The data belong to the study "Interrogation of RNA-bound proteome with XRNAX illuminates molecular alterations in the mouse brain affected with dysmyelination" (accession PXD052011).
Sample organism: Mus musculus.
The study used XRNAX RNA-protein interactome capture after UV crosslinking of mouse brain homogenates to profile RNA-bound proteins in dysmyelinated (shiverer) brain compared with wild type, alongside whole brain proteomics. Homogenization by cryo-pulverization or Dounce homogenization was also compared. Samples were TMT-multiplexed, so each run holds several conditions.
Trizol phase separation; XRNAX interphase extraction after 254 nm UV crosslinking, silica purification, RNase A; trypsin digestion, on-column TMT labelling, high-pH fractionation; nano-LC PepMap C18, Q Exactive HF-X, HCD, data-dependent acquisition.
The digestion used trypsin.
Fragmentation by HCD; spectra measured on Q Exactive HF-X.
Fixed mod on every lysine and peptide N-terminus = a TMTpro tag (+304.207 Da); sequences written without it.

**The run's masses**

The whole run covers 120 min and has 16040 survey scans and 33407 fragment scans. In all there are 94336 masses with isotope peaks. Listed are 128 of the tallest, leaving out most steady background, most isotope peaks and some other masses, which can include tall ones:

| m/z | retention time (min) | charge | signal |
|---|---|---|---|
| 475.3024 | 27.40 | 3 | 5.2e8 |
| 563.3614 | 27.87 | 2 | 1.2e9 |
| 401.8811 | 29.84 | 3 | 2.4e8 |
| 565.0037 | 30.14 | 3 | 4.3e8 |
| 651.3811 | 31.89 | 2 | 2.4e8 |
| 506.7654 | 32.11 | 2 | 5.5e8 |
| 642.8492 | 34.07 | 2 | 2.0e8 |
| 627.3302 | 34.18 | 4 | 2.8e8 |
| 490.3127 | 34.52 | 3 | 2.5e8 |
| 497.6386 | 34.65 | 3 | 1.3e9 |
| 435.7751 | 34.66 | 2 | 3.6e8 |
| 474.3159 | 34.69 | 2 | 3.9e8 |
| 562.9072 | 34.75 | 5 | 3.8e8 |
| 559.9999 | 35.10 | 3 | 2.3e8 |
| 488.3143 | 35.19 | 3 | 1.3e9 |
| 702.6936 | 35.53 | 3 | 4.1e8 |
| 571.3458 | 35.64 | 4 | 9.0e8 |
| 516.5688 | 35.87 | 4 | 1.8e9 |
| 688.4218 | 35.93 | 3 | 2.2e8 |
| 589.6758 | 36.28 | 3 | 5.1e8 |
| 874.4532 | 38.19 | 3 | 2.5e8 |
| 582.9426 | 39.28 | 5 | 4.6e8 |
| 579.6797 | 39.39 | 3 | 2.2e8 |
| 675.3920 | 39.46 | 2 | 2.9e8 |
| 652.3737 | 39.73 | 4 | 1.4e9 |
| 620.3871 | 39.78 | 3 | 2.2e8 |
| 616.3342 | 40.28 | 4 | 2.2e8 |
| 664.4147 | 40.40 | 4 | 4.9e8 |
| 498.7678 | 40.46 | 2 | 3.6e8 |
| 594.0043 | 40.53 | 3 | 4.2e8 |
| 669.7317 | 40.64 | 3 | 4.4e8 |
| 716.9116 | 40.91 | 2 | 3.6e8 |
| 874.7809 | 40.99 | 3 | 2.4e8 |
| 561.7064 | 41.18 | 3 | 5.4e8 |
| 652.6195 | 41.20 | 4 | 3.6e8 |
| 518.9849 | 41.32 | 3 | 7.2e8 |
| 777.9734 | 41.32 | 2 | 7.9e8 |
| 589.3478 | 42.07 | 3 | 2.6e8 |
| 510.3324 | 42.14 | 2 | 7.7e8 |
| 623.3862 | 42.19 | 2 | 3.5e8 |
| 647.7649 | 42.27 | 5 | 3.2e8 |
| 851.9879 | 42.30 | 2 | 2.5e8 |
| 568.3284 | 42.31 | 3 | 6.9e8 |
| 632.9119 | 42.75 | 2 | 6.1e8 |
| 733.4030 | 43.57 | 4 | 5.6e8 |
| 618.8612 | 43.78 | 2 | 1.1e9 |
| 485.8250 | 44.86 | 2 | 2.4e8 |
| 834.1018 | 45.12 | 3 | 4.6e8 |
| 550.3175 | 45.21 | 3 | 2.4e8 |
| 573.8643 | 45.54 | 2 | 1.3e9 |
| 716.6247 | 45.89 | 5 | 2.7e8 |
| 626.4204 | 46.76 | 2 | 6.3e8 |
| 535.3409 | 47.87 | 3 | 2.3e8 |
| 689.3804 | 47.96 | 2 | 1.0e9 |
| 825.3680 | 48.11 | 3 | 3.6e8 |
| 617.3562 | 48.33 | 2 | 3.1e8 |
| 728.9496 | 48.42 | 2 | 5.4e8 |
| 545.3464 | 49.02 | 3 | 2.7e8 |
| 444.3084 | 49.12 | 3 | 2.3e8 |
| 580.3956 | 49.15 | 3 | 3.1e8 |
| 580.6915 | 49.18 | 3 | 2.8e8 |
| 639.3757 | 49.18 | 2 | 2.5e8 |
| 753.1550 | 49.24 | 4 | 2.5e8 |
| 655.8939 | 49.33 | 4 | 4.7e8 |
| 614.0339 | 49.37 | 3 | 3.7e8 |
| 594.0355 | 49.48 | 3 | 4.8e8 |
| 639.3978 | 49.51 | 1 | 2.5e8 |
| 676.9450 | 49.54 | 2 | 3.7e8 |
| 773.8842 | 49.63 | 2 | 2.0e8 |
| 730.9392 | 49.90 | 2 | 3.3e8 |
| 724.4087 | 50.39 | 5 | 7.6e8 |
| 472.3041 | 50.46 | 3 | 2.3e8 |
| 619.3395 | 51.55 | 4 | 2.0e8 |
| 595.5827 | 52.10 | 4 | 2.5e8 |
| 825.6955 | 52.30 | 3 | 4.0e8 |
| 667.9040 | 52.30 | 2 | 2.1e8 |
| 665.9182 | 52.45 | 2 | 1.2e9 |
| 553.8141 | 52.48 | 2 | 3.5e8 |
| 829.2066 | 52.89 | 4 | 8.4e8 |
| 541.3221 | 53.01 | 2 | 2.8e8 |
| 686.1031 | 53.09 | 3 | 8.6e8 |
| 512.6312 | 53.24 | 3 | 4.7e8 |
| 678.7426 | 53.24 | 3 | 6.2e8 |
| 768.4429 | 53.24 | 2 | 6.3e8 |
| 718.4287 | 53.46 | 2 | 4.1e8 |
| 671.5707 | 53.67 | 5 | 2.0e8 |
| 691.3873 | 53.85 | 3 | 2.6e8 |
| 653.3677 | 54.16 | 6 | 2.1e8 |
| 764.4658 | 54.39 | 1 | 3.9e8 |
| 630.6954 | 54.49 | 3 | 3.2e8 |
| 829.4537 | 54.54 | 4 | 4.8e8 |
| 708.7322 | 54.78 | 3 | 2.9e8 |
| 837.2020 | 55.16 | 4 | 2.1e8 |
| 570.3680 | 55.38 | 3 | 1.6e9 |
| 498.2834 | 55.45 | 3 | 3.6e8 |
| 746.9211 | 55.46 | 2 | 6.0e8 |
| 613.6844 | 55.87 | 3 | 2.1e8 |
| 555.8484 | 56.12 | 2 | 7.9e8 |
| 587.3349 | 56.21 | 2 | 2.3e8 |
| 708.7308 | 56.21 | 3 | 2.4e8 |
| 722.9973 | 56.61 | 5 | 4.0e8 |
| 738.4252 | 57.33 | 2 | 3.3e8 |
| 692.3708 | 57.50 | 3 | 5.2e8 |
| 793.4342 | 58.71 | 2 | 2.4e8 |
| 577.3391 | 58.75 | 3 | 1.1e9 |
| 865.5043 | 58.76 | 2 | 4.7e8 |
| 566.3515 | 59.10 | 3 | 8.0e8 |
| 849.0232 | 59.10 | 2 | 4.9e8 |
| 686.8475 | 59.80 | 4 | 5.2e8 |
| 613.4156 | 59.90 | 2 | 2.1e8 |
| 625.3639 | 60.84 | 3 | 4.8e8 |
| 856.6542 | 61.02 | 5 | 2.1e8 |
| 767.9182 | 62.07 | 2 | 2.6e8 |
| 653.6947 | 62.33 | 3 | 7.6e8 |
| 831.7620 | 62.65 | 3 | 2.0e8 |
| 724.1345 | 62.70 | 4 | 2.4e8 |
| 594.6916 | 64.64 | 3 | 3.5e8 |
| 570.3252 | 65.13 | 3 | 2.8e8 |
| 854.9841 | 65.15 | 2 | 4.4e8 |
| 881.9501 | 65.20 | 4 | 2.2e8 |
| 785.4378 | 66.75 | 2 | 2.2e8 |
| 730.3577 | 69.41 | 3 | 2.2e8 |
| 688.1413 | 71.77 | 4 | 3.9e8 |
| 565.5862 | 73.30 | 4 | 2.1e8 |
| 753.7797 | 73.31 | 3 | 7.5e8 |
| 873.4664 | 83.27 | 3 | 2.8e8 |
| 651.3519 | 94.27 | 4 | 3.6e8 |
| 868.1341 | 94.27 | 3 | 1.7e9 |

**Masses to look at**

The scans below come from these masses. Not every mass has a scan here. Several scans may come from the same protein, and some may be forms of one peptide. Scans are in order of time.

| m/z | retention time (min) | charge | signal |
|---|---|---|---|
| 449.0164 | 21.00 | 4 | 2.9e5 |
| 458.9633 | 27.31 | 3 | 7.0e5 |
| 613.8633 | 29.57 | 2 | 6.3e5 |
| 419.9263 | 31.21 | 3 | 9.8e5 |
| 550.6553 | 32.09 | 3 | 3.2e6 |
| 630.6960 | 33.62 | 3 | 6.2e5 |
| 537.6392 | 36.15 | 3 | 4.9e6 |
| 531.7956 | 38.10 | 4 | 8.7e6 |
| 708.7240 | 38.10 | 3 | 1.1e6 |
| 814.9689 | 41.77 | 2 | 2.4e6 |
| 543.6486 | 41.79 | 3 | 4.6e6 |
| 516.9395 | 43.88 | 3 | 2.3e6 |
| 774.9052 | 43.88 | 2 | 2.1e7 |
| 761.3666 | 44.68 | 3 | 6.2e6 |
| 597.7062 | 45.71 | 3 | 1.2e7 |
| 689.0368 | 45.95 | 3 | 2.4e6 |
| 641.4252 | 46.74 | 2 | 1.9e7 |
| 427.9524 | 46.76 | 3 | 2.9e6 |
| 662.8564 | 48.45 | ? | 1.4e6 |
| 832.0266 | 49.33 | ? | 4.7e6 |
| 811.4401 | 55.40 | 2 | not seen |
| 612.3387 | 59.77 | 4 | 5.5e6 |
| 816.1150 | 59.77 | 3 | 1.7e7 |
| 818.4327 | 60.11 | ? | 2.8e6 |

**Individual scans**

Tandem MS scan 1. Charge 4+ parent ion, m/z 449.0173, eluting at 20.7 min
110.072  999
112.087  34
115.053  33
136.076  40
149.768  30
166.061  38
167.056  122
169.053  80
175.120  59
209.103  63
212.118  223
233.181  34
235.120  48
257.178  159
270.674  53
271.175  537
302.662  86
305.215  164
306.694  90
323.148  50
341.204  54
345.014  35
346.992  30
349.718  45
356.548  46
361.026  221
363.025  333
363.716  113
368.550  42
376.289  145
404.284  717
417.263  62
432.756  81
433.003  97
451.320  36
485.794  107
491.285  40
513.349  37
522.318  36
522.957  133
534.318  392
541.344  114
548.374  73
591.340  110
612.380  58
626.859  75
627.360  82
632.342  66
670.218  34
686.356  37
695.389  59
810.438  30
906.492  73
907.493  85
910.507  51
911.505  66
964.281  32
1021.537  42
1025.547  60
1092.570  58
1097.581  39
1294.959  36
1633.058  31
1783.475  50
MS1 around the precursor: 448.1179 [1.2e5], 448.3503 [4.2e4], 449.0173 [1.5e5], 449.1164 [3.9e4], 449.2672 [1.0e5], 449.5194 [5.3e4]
Best match: VHANPHERPK
Match probability: 0.99
Marked peaks: 451.320 -> y1 +K, 548.374 -> y2 +P, 417.263 -> y4++ +ER, 485.794 -> y5++ +H, 534.318 -> y6++ +P, 356.548 -> y6+++, 591.340 -> y7++ +N, 626.859 -> y8++ +A, 695.389 -> y9++ +H, 404.284 -> b1 +V, 541.344 -> b2 +H, 271.175 -> b2++, 612.380 -> b3 +A, 306.694 -> b3++, 363.716 -> b4++ +N, 376.289 -> a1, 513.349 -> a2, 209.103 -> int HA, 235.120 -> int PH, 323.148 -> int HAN, 110.072 -> imm(H), 112.087 -> imm(R-NH3), 305.215 -> whole tag, 627.360 -> y8++ isotope

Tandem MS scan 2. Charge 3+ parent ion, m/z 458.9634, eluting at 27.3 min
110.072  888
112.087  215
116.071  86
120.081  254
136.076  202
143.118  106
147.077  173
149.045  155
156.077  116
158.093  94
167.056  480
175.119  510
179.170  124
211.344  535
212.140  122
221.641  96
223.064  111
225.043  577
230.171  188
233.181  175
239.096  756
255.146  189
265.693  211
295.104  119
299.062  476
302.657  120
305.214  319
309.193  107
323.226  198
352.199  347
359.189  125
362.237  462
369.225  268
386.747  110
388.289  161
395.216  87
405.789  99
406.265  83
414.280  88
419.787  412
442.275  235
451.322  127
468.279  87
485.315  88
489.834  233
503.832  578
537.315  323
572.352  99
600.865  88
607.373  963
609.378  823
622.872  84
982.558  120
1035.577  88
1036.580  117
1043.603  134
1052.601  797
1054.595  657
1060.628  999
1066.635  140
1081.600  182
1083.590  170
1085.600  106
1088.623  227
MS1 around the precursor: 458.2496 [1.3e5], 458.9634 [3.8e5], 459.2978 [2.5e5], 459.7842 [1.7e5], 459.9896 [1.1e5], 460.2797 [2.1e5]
Best match: TKPAPPR
Match probability: 0.55
Marked peaks: 175.119 -> y1 +R, 369.225 -> y3 +PP, 537.315 -> y5 +PA, 485.315 -> y6++ +K, 406.265 -> b1 +T, 419.787 -> b2++ +K, 503.832 -> b4++ +PA, 158.093 -> y1-NH3, 255.146 -> y2-NH3, 352.199 -> y3-NH3, 112.087 -> imm(R-NH3), 305.214 -> whole tag

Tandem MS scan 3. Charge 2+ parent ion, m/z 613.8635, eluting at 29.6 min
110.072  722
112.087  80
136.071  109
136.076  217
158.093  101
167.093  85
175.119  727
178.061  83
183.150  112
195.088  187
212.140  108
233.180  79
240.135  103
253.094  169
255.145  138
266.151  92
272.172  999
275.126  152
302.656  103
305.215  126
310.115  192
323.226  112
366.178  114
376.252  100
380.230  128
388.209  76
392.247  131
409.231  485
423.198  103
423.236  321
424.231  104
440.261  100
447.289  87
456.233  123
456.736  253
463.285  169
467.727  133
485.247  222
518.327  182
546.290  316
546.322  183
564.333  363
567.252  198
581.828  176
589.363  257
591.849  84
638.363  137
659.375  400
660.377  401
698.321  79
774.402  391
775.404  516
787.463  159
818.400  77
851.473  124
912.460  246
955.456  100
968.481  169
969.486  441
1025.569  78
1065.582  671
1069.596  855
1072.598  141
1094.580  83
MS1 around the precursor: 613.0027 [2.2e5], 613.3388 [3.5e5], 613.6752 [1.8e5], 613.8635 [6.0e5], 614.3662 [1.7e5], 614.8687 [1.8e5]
Best match: AAAAPTPPAR
Match probability: 0.98
Marked peaks: 175.119 -> y1 +R, 440.261 -> y4 +PPA, 638.363 -> y6 +PT, 851.473 -> y9 +AAA, 376.252 -> b1 +A, 447.289 -> b2 +A, 518.327 -> b3 +A, 589.363 -> b4 +A, 787.463 -> b6 +PT, 158.093 -> y1-NH3, 423.236 -> y4-NH3, 112.087 -> imm(R-NH3), 305.215 -> whole tag

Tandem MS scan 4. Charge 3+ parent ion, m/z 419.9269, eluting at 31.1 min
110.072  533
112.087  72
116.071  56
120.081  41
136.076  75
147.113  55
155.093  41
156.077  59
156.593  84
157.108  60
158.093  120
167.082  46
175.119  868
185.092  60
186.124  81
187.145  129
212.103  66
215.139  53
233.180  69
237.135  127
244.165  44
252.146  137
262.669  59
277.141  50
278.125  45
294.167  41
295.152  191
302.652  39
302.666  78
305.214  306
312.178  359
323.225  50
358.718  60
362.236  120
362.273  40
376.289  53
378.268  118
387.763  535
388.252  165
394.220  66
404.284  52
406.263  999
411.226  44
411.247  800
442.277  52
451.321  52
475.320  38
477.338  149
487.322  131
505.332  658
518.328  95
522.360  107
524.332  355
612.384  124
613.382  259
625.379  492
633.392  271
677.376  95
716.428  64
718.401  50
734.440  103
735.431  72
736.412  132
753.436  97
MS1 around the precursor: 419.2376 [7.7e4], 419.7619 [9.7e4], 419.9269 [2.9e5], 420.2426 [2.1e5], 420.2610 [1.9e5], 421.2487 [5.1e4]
Best match: TVQTIVHR
Match probability: 0.99
Marked peaks: 175.119 -> y1 +R, 312.178 -> y2 +H, 156.593 -> y2++, 411.247 -> y3 +V, 524.332 -> y4 +I, 262.669 -> y4++, 625.379 -> y5 +T, 753.436 -> y6 +Q, 406.263 -> b1 +T, 505.332 -> b2 +V, 633.392 -> b3 +Q, 734.440 -> b4 +T, 157.108 -> y1-H2O, 158.093 -> y1-NH3, 294.167 -> y2-H2O, 295.152 -> y2-NH3, 394.220 -> y3-NH3, 735.431 -> y6-H2O, 736.412 -> y6-NH3, 487.322 -> b2-H2O, 716.428 -> b4-H2O, 378.268 -> a1, 477.338 -> a2, 187.145 -> int TI-CO, 215.139 -> int TI, 237.135 -> int VH, 110.072 -> imm(H), 112.087 -> imm(R-NH3), 305.214 -> whole tag

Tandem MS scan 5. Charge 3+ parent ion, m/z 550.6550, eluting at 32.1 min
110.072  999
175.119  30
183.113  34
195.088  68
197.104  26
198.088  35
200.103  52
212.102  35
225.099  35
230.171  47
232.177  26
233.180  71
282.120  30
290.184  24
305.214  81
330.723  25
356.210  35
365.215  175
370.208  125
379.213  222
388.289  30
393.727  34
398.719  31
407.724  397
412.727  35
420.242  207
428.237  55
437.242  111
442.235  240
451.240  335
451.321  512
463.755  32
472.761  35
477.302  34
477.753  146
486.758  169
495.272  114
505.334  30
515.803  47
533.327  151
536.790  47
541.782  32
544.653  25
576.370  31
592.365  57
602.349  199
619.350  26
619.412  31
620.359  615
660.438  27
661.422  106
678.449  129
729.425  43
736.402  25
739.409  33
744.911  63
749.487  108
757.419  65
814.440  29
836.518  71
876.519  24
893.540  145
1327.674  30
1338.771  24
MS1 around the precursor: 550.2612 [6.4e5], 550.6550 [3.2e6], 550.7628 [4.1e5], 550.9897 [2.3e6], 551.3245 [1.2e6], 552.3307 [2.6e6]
Best match: DLSHGSAQVK
Match probability: 0.99
Marked peaks: 451.321 -> y1 +K, 678.449 -> y3 +QV, 749.487 -> y4 +A, 836.518 -> y5 +S, 893.540 -> y6 +G, 515.803 -> y7++ +H, 420.242 -> b1 +D, 533.327 -> b2 +L, 620.359 -> b3 +S, 757.419 -> b4 +H, 379.213 -> b4++, 814.440 -> b5 +G, 407.724 -> b5++, 451.240 -> b6++ +S, 486.758 -> b7++ +A, 660.438 -> y3-H2O, 661.422 -> y3-NH3, 876.519 -> y6-NH3, 602.349 -> b3-H2O, 739.409 -> b4-H2O, 370.208 -> b4-H2O++, 398.719 -> b5-H2O++, 442.235 -> b6-H2O++, 477.753 -> b7-H2O++, 541.782 -> b8-H2O++, 505.334 -> a2, 592.365 -> a3, 729.425 -> a4, 544.653 -> prec-H2O+++, 195.088 -> int HG, 197.104 -> int SH-CO, 200.103 -> int AQ, 225.099 -> int SH, 282.120 -> int SHG, 110.072 -> imm(H), 305.214 -> whole tag

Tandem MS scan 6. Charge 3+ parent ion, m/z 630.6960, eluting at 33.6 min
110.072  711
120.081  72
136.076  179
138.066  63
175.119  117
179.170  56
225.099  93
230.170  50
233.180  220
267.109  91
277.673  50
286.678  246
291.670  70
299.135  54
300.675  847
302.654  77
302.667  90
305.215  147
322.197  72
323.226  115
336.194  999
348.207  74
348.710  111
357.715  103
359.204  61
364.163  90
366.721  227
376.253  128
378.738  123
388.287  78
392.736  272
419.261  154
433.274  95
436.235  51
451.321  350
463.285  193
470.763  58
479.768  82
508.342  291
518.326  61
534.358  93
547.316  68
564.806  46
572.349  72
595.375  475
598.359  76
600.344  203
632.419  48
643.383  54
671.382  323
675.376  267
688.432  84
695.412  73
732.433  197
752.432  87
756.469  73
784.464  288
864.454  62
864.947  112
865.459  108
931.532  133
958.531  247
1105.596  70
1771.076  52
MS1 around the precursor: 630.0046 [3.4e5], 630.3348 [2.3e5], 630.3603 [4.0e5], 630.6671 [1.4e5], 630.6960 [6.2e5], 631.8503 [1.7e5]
Best match: ASHALFPEHSGK at M+1
Match probability: 0.99
Marked peaks: 451.321 -> y1 +K, 508.342 -> y2 +G, 595.375 -> y3 +S, 732.433 -> y4 +H, 366.721 -> y4++, 958.531 -> y6 +PE, 479.768 -> y6++, 1105.596 -> y7 +F, 376.253 -> b1 +A, 463.285 -> b2 +S, 600.344 -> b3 +H, 300.675 -> b3++, 671.382 -> b4 +A, 336.194 -> b4++, 784.464 -> b5 +L, 392.736 -> b5++, 931.532 -> b6 +F, 357.715 -> y4-H2O++, 470.763 -> y6-H2O++, 291.670 -> b3-H2O++, 572.349 -> a3, 643.383 -> a4, 756.469 -> a5, 225.099 -> int SH, 267.109 -> int EH, 364.163 -> int PEH, 110.072 -> imm(H), 120.081 -> imm(F), 305.215 -> whole tag

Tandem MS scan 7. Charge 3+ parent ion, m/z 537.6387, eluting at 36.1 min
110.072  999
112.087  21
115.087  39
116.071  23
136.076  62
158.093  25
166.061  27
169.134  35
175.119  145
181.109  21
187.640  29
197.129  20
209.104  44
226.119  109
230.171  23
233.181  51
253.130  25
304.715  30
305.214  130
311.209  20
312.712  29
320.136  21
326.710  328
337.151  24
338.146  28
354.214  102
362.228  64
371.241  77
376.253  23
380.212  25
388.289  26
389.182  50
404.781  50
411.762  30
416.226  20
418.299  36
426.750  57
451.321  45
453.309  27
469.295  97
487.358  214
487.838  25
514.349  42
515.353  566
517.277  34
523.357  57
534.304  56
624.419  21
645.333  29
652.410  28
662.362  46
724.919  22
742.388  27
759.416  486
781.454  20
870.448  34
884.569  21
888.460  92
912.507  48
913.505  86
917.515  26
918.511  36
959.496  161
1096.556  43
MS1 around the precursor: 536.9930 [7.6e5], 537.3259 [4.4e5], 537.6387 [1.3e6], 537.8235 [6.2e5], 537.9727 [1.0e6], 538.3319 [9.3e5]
Best match: PIHAEPQYPVR
Match probability: 0.99
Marked peaks: 175.119 -> y1 +R, 371.241 -> y3 +PV, 534.304 -> y4 +Y, 662.362 -> y5 +Q, 759.416 -> y6 +P, 380.212 -> y6++, 888.460 -> y7 +E, 959.496 -> y8 +A, 1096.556 -> y9 +H, 515.353 -> b2 +PI, 652.410 -> b3 +H, 326.710 -> b3++, 362.228 -> b4++ +A, 426.750 -> b5++ +E, 158.093 -> y1-NH3, 354.214 -> y3-NH3, 517.277 -> y4-NH3, 645.333 -> y5-NH3, 742.388 -> y6-NH3, 870.448 -> y7-H2O, 487.358 -> a2, 624.419 -> a3, 169.134 -> int PV-CO, 181.109 -> int HA-CO, 197.129 -> int PV, 209.104 -> int HA, 226.119 -> int PQ, 320.136 -> int HAE-H2O, 338.146 -> int HAE, 389.182 -> int PQY, 110.072 -> imm(H), 112.087 -> imm(R-NH3), 136.076 -> imm(Y), 305.214 -> whole tag

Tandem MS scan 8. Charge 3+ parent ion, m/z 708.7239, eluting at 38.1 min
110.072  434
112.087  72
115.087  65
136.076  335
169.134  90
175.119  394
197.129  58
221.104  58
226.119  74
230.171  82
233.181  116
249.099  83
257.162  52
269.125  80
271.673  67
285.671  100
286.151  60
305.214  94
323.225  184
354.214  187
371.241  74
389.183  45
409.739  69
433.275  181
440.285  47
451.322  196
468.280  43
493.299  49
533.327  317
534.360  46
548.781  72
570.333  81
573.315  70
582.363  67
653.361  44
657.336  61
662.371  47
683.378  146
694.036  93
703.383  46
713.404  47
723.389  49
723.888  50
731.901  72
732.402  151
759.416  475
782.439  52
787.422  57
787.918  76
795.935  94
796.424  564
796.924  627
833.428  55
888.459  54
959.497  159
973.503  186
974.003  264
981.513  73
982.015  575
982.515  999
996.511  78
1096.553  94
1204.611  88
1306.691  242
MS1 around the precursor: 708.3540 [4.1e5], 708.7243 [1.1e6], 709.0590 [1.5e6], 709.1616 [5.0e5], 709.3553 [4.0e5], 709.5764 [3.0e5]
Against scan 7, this peptide measures about 513.26 Da heavier. The peaks in common include that scan's y1, y3, y6, y7, y8 and y9. Shifted by that mass, divided by the ion's charge: that scan's b5++ to 683.378 (b9++ here).
Best match: LDERPIHAEPQYPVR
Match probability: 0.99
Marked peaks: 175.119 -> y1 +R, 371.241 -> y3 +PV, 759.416 -> y6 +PQY, 888.459 -> y7 +E, 959.497 -> y8 +A, 1096.553 -> y9 +H, 548.781 -> y9++, 1306.691 -> y11 +PI, 796.424 -> y13++ +ER, 533.327 -> b2 +LD, 662.371 -> b3 +E, 409.739 -> b4++ +R, 683.378 -> b9++, 731.901 -> b10++ +P, 795.935 -> b11++ +Q, 257.162 -> y2-NH3, 354.214 -> y3-NH3, 723.389 -> b10-NH3++, 787.422 -> b11-NH3++, 169.134 -> int PV-CO, 197.129 -> int PV, 226.119 -> int PQ, 286.151 -> int ER, 389.183 -> int PQY, 110.072 -> imm(H), 112.087 -> imm(R-NH3), 136.076 -> imm(Y), 305.214 -> whole tag, 723.888 -> b10-NH3++ isotope, 787.918 -> b11-NH3++ isotope, 796.924 -> y13++ isotope

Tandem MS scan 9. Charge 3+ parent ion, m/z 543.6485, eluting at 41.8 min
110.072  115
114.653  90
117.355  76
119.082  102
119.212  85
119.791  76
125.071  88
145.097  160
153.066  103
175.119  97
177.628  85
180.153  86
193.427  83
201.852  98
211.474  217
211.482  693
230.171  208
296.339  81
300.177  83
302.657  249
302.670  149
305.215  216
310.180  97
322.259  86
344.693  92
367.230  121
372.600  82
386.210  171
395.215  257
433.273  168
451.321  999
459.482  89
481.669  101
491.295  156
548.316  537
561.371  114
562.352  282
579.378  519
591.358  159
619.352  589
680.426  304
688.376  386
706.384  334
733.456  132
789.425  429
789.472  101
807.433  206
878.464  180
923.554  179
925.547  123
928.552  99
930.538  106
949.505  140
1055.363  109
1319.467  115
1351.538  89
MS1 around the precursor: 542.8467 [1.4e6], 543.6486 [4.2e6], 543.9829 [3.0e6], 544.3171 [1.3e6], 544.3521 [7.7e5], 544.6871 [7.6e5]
Best match: WGASTAATQK
Match probability: 0.99
Marked peaks: 451.321 -> y1 +K, 579.378 -> y2 +Q, 680.426 -> y3 +T, 923.554 -> y6 +TAA, 491.295 -> b1 +W, 548.316 -> b2 +G, 619.352 -> b3 +A, 706.384 -> b4 +S, 807.433 -> b5 +T, 878.464 -> b6 +A, 949.505 -> b7 +A, 561.371 -> y2-H2O, 562.352 -> y2-NH3, 733.456 -> y4-H2O, 367.230 -> y4-H2O++, 688.376 -> b4-H2O, 789.425 -> b5-H2O, 591.358 -> a3, 305.215 -> whole tag

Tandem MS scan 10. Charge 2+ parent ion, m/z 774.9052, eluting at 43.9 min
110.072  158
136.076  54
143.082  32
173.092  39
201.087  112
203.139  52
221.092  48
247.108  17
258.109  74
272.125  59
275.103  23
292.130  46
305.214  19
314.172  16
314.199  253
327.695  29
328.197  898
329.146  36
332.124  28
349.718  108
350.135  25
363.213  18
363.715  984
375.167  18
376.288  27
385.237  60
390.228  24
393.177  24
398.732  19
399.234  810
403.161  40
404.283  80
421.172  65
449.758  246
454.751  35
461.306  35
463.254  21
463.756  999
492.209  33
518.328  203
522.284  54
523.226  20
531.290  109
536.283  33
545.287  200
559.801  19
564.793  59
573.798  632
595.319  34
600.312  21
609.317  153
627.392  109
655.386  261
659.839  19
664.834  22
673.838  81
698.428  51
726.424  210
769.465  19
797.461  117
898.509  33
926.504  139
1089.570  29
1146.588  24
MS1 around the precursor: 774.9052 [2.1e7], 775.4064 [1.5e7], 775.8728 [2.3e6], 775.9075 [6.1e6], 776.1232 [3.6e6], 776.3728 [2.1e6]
Best match: VGGHAAEYGAEAL
Match probability: 0.99
Marked peaks: 203.139 -> y2 +AL, 404.283 -> b1 +V, 461.306 -> b2 +G, 518.328 -> b3 +G, 655.386 -> b4 +H, 726.424 -> b5 +A, 797.461 -> b6 +A, 399.234 -> b6++, 926.504 -> b7 +E, 463.756 -> b7++, 1089.570 -> b8 +Y, 545.287 -> b8++, 1146.588 -> b9 +G, 573.798 -> b9++, 609.317 -> b10++ +A, 673.838 -> b11++ +E, 314.172 -> y3-H2O, 390.228 -> b6-H2O++, 454.751 -> b7-H2O++, 536.283 -> b8-H2O++, 564.793 -> b9-H2O++, 600.312 -> b10-H2O++, 664.834 -> b11-H2O++, 376.288 -> a1, 627.392 -> a4, 698.428 -> a5, 769.465 -> a6, 898.509 -> a7, 143.082 -> int AA, 173.092 -> int AE-CO, 201.087 -> int AE, 221.092 -> int YG, 258.109 -> int GAE, 272.125 -> int AAE, 292.130 -> int YGA, 329.146 -> int GAEA, 332.124 -> int EYG-H2O, 350.135 -> int EYG, 421.172 -> int AEYG, 110.072 -> imm(H), 136.076 -> imm(Y), 305.214 -> whole tag

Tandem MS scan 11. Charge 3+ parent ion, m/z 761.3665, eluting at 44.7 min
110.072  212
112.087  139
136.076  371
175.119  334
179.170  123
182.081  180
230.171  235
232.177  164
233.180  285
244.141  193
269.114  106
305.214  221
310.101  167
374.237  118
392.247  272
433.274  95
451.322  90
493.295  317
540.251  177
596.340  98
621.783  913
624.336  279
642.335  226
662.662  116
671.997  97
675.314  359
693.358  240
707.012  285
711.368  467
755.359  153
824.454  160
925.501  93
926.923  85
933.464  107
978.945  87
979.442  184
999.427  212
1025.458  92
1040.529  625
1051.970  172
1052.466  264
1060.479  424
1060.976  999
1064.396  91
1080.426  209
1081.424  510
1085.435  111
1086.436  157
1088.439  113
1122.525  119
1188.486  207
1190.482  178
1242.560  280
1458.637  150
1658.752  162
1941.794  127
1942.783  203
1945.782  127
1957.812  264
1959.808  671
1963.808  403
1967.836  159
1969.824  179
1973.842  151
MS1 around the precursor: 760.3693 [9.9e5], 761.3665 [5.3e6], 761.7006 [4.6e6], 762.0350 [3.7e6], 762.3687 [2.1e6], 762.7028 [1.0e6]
Best match: unknown

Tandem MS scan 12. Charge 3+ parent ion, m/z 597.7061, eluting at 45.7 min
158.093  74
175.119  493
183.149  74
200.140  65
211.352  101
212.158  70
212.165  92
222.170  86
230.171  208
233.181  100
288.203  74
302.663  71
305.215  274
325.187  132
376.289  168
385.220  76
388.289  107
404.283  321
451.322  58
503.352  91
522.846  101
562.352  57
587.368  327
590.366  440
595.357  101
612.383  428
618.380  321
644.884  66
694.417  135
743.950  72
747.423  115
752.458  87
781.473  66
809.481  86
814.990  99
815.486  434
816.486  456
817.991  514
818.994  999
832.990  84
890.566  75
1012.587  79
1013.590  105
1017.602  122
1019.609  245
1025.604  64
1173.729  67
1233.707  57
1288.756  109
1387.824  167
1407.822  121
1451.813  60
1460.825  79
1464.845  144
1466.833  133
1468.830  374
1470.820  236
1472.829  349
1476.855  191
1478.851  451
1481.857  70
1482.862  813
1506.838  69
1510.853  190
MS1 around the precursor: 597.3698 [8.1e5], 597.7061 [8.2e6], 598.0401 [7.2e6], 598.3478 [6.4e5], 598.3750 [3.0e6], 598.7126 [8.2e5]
Best match: VVDEKPLNIR
Match probability: 0.99
Marked peaks: 175.119 -> y1 +R, 288.203 -> y2 +I, 612.383 -> y5 +PLN, 522.846 -> y6++ +K, 1173.729 -> y7 +E, 587.368 -> y7++, 1288.756 -> y8 +D, 644.884 -> y8++, 1387.824 -> y9 +V, 694.417 -> y9++, 404.283 -> b1 +V, 503.352 -> b2 +V, 618.380 -> b3 +D, 747.423 -> b4 +E, 590.366 -> b5++ +K, 752.458 -> b8++ +PLN, 158.093 -> y1-NH3, 385.220 -> y3-NH3, 595.357 -> y5-NH3, 743.950 -> b8-NH3++, 376.289 -> a1, 325.187 -> int PLN, 305.215 -> whole tag

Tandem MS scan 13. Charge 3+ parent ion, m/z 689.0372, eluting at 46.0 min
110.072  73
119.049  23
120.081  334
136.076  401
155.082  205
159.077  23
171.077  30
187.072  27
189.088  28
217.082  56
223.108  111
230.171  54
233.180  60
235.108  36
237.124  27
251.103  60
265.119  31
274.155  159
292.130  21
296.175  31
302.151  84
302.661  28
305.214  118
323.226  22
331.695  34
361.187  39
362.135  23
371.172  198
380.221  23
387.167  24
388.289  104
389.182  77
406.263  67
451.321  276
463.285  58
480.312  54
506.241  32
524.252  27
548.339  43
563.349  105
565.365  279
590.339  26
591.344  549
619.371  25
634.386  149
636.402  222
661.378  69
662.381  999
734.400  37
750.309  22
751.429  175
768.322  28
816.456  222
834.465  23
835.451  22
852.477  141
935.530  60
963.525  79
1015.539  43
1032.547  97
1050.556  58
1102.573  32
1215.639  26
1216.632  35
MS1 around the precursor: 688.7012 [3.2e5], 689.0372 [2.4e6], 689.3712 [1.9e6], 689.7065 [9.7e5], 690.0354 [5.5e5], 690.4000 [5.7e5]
Best match: TGQAPGFSYTDANK
Match probability: 0.99
Marked peaks: 451.321 -> y1 +K, 565.365 -> y2 +N, 636.402 -> y3 +A, 751.429 -> y4 +D, 852.477 -> y5 +T, 1015.539 -> y6 +Y, 1102.573 -> y7 +S, 406.263 -> b1 +T, 463.285 -> b2 +G, 591.344 -> b3 +Q, 662.381 -> b4 +A, 816.456 -> b6 +PG, 963.525 -> b7 +F, 1050.556 -> b8 +S, 548.339 -> y2-NH3, 619.371 -> y3-NH3, 734.400 -> y4-NH3, 834.465 -> y5-H2O, 835.451 -> y5-NH3, 1032.547 -> b8-H2O, 563.349 -> a3, 634.386 -> a4, 935.530 -> a7, 155.082 -> int PG, 159.077 -> int DA-CO, 187.072 -> int DA, 189.088 -> int TD-CO, 217.082 -> int TD, 223.108 -> int SY-CO, 235.108 -> int FS, 237.124 -> int YT-CO, 251.103 -> int SY, 265.119 -> int YT, 292.130 -> int GFS, 302.151 -> int PGF, 389.182 -> int PGFS, 120.081 -> imm(F), 136.076 -> imm(Y), 305.214 -> whole tag

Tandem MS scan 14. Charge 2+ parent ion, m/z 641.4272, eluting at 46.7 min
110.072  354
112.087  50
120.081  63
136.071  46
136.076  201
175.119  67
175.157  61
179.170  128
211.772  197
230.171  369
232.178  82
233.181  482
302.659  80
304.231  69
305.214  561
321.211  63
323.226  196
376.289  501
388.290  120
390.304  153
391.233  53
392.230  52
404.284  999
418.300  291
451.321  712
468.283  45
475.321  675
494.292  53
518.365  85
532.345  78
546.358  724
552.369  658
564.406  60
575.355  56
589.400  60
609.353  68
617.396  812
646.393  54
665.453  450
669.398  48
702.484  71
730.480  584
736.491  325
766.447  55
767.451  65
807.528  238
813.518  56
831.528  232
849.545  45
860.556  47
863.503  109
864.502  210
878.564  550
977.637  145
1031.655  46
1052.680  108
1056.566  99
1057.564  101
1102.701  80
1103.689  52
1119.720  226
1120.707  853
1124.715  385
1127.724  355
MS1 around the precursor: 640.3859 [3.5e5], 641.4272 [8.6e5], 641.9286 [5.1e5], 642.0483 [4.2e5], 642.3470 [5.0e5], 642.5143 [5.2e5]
Best match: VAAALTK
Match probability: 0.90
Next best: VAAAITK [0.05]
The sequence fits with Ile and with Leu.
Marked peaks for the leading candidate: 451.321 -> y1 +K, 552.369 -> y2 +T, 665.453 -> y3 +L, 736.491 -> y4 +A, 807.528 -> y5 +A, 878.564 -> y6 +A, 404.284 -> b1 +V, 475.321 -> b2 +A, 546.358 -> b3 +A, 617.396 -> b4 +A, 730.480 -> b5 +L, 831.528 -> b6 +T, 860.556 -> y6-H2O, 813.518 -> b6-H2O, 376.289 -> a1, 518.365 -> a3, 589.400 -> a4, 702.484 -> a5, 305.214 -> whole tag

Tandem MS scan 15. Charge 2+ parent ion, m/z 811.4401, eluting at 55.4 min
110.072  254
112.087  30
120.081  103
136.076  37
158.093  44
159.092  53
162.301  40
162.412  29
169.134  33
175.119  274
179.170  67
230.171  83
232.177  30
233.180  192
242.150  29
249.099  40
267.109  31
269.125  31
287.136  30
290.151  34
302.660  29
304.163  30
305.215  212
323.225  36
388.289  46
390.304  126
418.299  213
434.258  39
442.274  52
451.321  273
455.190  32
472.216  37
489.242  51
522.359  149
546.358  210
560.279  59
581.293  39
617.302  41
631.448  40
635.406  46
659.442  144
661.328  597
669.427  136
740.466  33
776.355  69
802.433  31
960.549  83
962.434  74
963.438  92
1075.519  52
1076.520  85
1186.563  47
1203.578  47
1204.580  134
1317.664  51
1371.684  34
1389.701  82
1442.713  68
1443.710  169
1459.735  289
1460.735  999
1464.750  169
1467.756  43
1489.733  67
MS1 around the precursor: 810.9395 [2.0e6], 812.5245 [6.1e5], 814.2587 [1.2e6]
Best match: LQIWDTAGQER at M+1
Match probability: 0.90
Marked peaks: 175.119 -> y1 +R, 304.163 -> y2 +E, 489.242 -> y4 +GQ, 560.279 -> y5 +A, 661.328 -> y6 +T, 776.355 -> y7 +D, 962.434 -> y8 +W, 1075.519 -> y9 +I, 1203.578 -> y10 +Q, 418.299 -> b1 +L, 546.358 -> b2 +Q, 659.442 -> b3 +I, 960.549 -> b5 +WD, 158.093 -> y1-NH3, 287.136 -> y2-NH3, 472.216 -> y4-NH3, 390.304 -> a1, 631.448 -> a3, 802.433 -> prec-NH3++, 112.087 -> imm(R-NH3), 159.092 -> imm(W), 305.215 -> whole tag, 963.438 -> y8 isotope, 1076.520 -> y9 isotope, 1204.580 -> y10 isotope

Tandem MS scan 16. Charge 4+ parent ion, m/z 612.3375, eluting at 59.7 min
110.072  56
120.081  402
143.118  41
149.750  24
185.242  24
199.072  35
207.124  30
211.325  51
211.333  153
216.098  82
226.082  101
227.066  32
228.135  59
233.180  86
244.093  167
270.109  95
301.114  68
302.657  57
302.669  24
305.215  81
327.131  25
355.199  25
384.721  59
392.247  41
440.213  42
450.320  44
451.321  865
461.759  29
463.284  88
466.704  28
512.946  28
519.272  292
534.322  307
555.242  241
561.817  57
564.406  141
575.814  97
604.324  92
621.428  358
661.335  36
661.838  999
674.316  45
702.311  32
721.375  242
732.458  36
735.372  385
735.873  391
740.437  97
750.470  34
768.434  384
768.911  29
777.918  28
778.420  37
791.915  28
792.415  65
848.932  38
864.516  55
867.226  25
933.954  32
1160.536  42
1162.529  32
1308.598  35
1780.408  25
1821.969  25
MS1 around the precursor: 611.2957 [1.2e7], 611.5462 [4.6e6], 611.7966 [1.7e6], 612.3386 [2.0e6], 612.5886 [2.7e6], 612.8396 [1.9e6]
Best match: SAAPHPGDIGDFINEGLK
Match probability: 0.99
Marked peaks: 451.321 -> y1 +K, 564.406 -> y2 +L, 621.428 -> y3 +G, 750.470 -> y4 +E, 864.516 -> y5 +N, 392.247 -> b1 +S, 463.284 -> b2 +A, 534.322 -> b3 +A, 768.434 -> b5 +PH, 384.721 -> b5++, 461.759 -> b7++ +PG, 519.272 -> b8++ +D, 575.814 -> b9++ +I, 604.324 -> b10++ +G, 661.838 -> b11++ +D, 735.372 -> b12++ +F, 791.915 -> b13++ +I, 848.932 -> b14++ +N, 732.458 -> y4-H2O, 740.437 -> a5, 216.098 -> int NE-CO, 226.082 -> int NE-H2O, 228.135 -> int IN, 244.093 -> int NE, 270.109 -> int PGD, 301.114 -> int NEG, 440.213 -> int PGDIG, 555.242 -> int PGDIGD, 110.072 -> imm(H), 120.081 -> imm(F), 305.215 -> whole tag, 735.873 -> b12++ isotope

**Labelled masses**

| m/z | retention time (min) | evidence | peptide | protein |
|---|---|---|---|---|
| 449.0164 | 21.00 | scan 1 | VHANPHERPK | Acin1 |
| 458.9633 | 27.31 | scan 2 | TKPAPPR (uncertain) | Srrm3, if the peptide is right |
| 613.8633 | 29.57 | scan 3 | AAAAPTPPAR | Srrm3 |
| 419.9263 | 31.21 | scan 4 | TVQTIVHR | Erbin |
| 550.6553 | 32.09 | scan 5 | DLSHGSAQVK | HBA of Bos taurus (or a close relative), a contaminant |
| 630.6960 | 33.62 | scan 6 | ASHALFPEHSGK at M+1 | Acin1 |
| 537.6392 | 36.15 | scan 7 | PIHAEPQYPVR | Cdh2 |
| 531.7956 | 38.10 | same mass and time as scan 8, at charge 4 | LDERPIHAEPQYPVR | Cdh2 |
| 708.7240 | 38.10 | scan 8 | LDERPIHAEPQYPVR | Cdh2 |
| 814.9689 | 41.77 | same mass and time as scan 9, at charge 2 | WGASTAATQK | Acin1 |
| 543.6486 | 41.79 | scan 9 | WGASTAATQK | Acin1 |
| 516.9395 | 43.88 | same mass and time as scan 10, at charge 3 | VGGHAAEYGAEAL | HBA of Bos taurus (or a close relative), a contaminant |
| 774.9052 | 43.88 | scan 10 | VGGHAAEYGAEAL | HBA of Bos taurus (or a close relative), a contaminant |
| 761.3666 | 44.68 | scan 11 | not assigned | - |
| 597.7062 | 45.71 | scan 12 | VVDEKPLNIR | Acin1 |
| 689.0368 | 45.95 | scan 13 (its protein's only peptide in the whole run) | TGQAPGFSYTDANK | CYCS of Bos taurus, a contaminant (rests on one peptide) |
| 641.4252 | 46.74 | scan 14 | VAAALTK | HBA of Bos taurus (or a close relative), a contaminant |
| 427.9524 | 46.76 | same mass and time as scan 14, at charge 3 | VAAALTK | HBA of Bos taurus (or a close relative), a contaminant |
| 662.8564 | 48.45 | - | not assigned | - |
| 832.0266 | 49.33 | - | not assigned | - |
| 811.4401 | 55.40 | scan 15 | LQIWDTAGQER at M+1 | Rab1a (or a close relative) |
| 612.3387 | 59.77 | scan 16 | SAAPHPGDIGDFINEGLK | Cdh2 |
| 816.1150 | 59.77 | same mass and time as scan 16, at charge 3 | SAAPHPGDIGDFINEGLK | Cdh2 |
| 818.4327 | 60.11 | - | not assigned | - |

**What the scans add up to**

- Scans 1, 6, 9 and 12: 4 peptides of Apoptotic chromatin condensation inducer in the nucleus (Acin1, Q9JIX8). These scans cover residues 322-331, 560-571, 619-628 and 851-860 of its 1338 residues.
- Scans 5, 10 and 14: 3 peptides of Hemoglobin subunit alpha (HBA, P01966, Bos taurus), a common contaminant. These scans cover residues 18-30, 48-57 and 63-69 of its 142 residues.
- Scans 7, 8 and 16: 3 peptides of Cadherin-2 (Cdh2, P15116). These scans cover residues 809-841 of its 906 residues.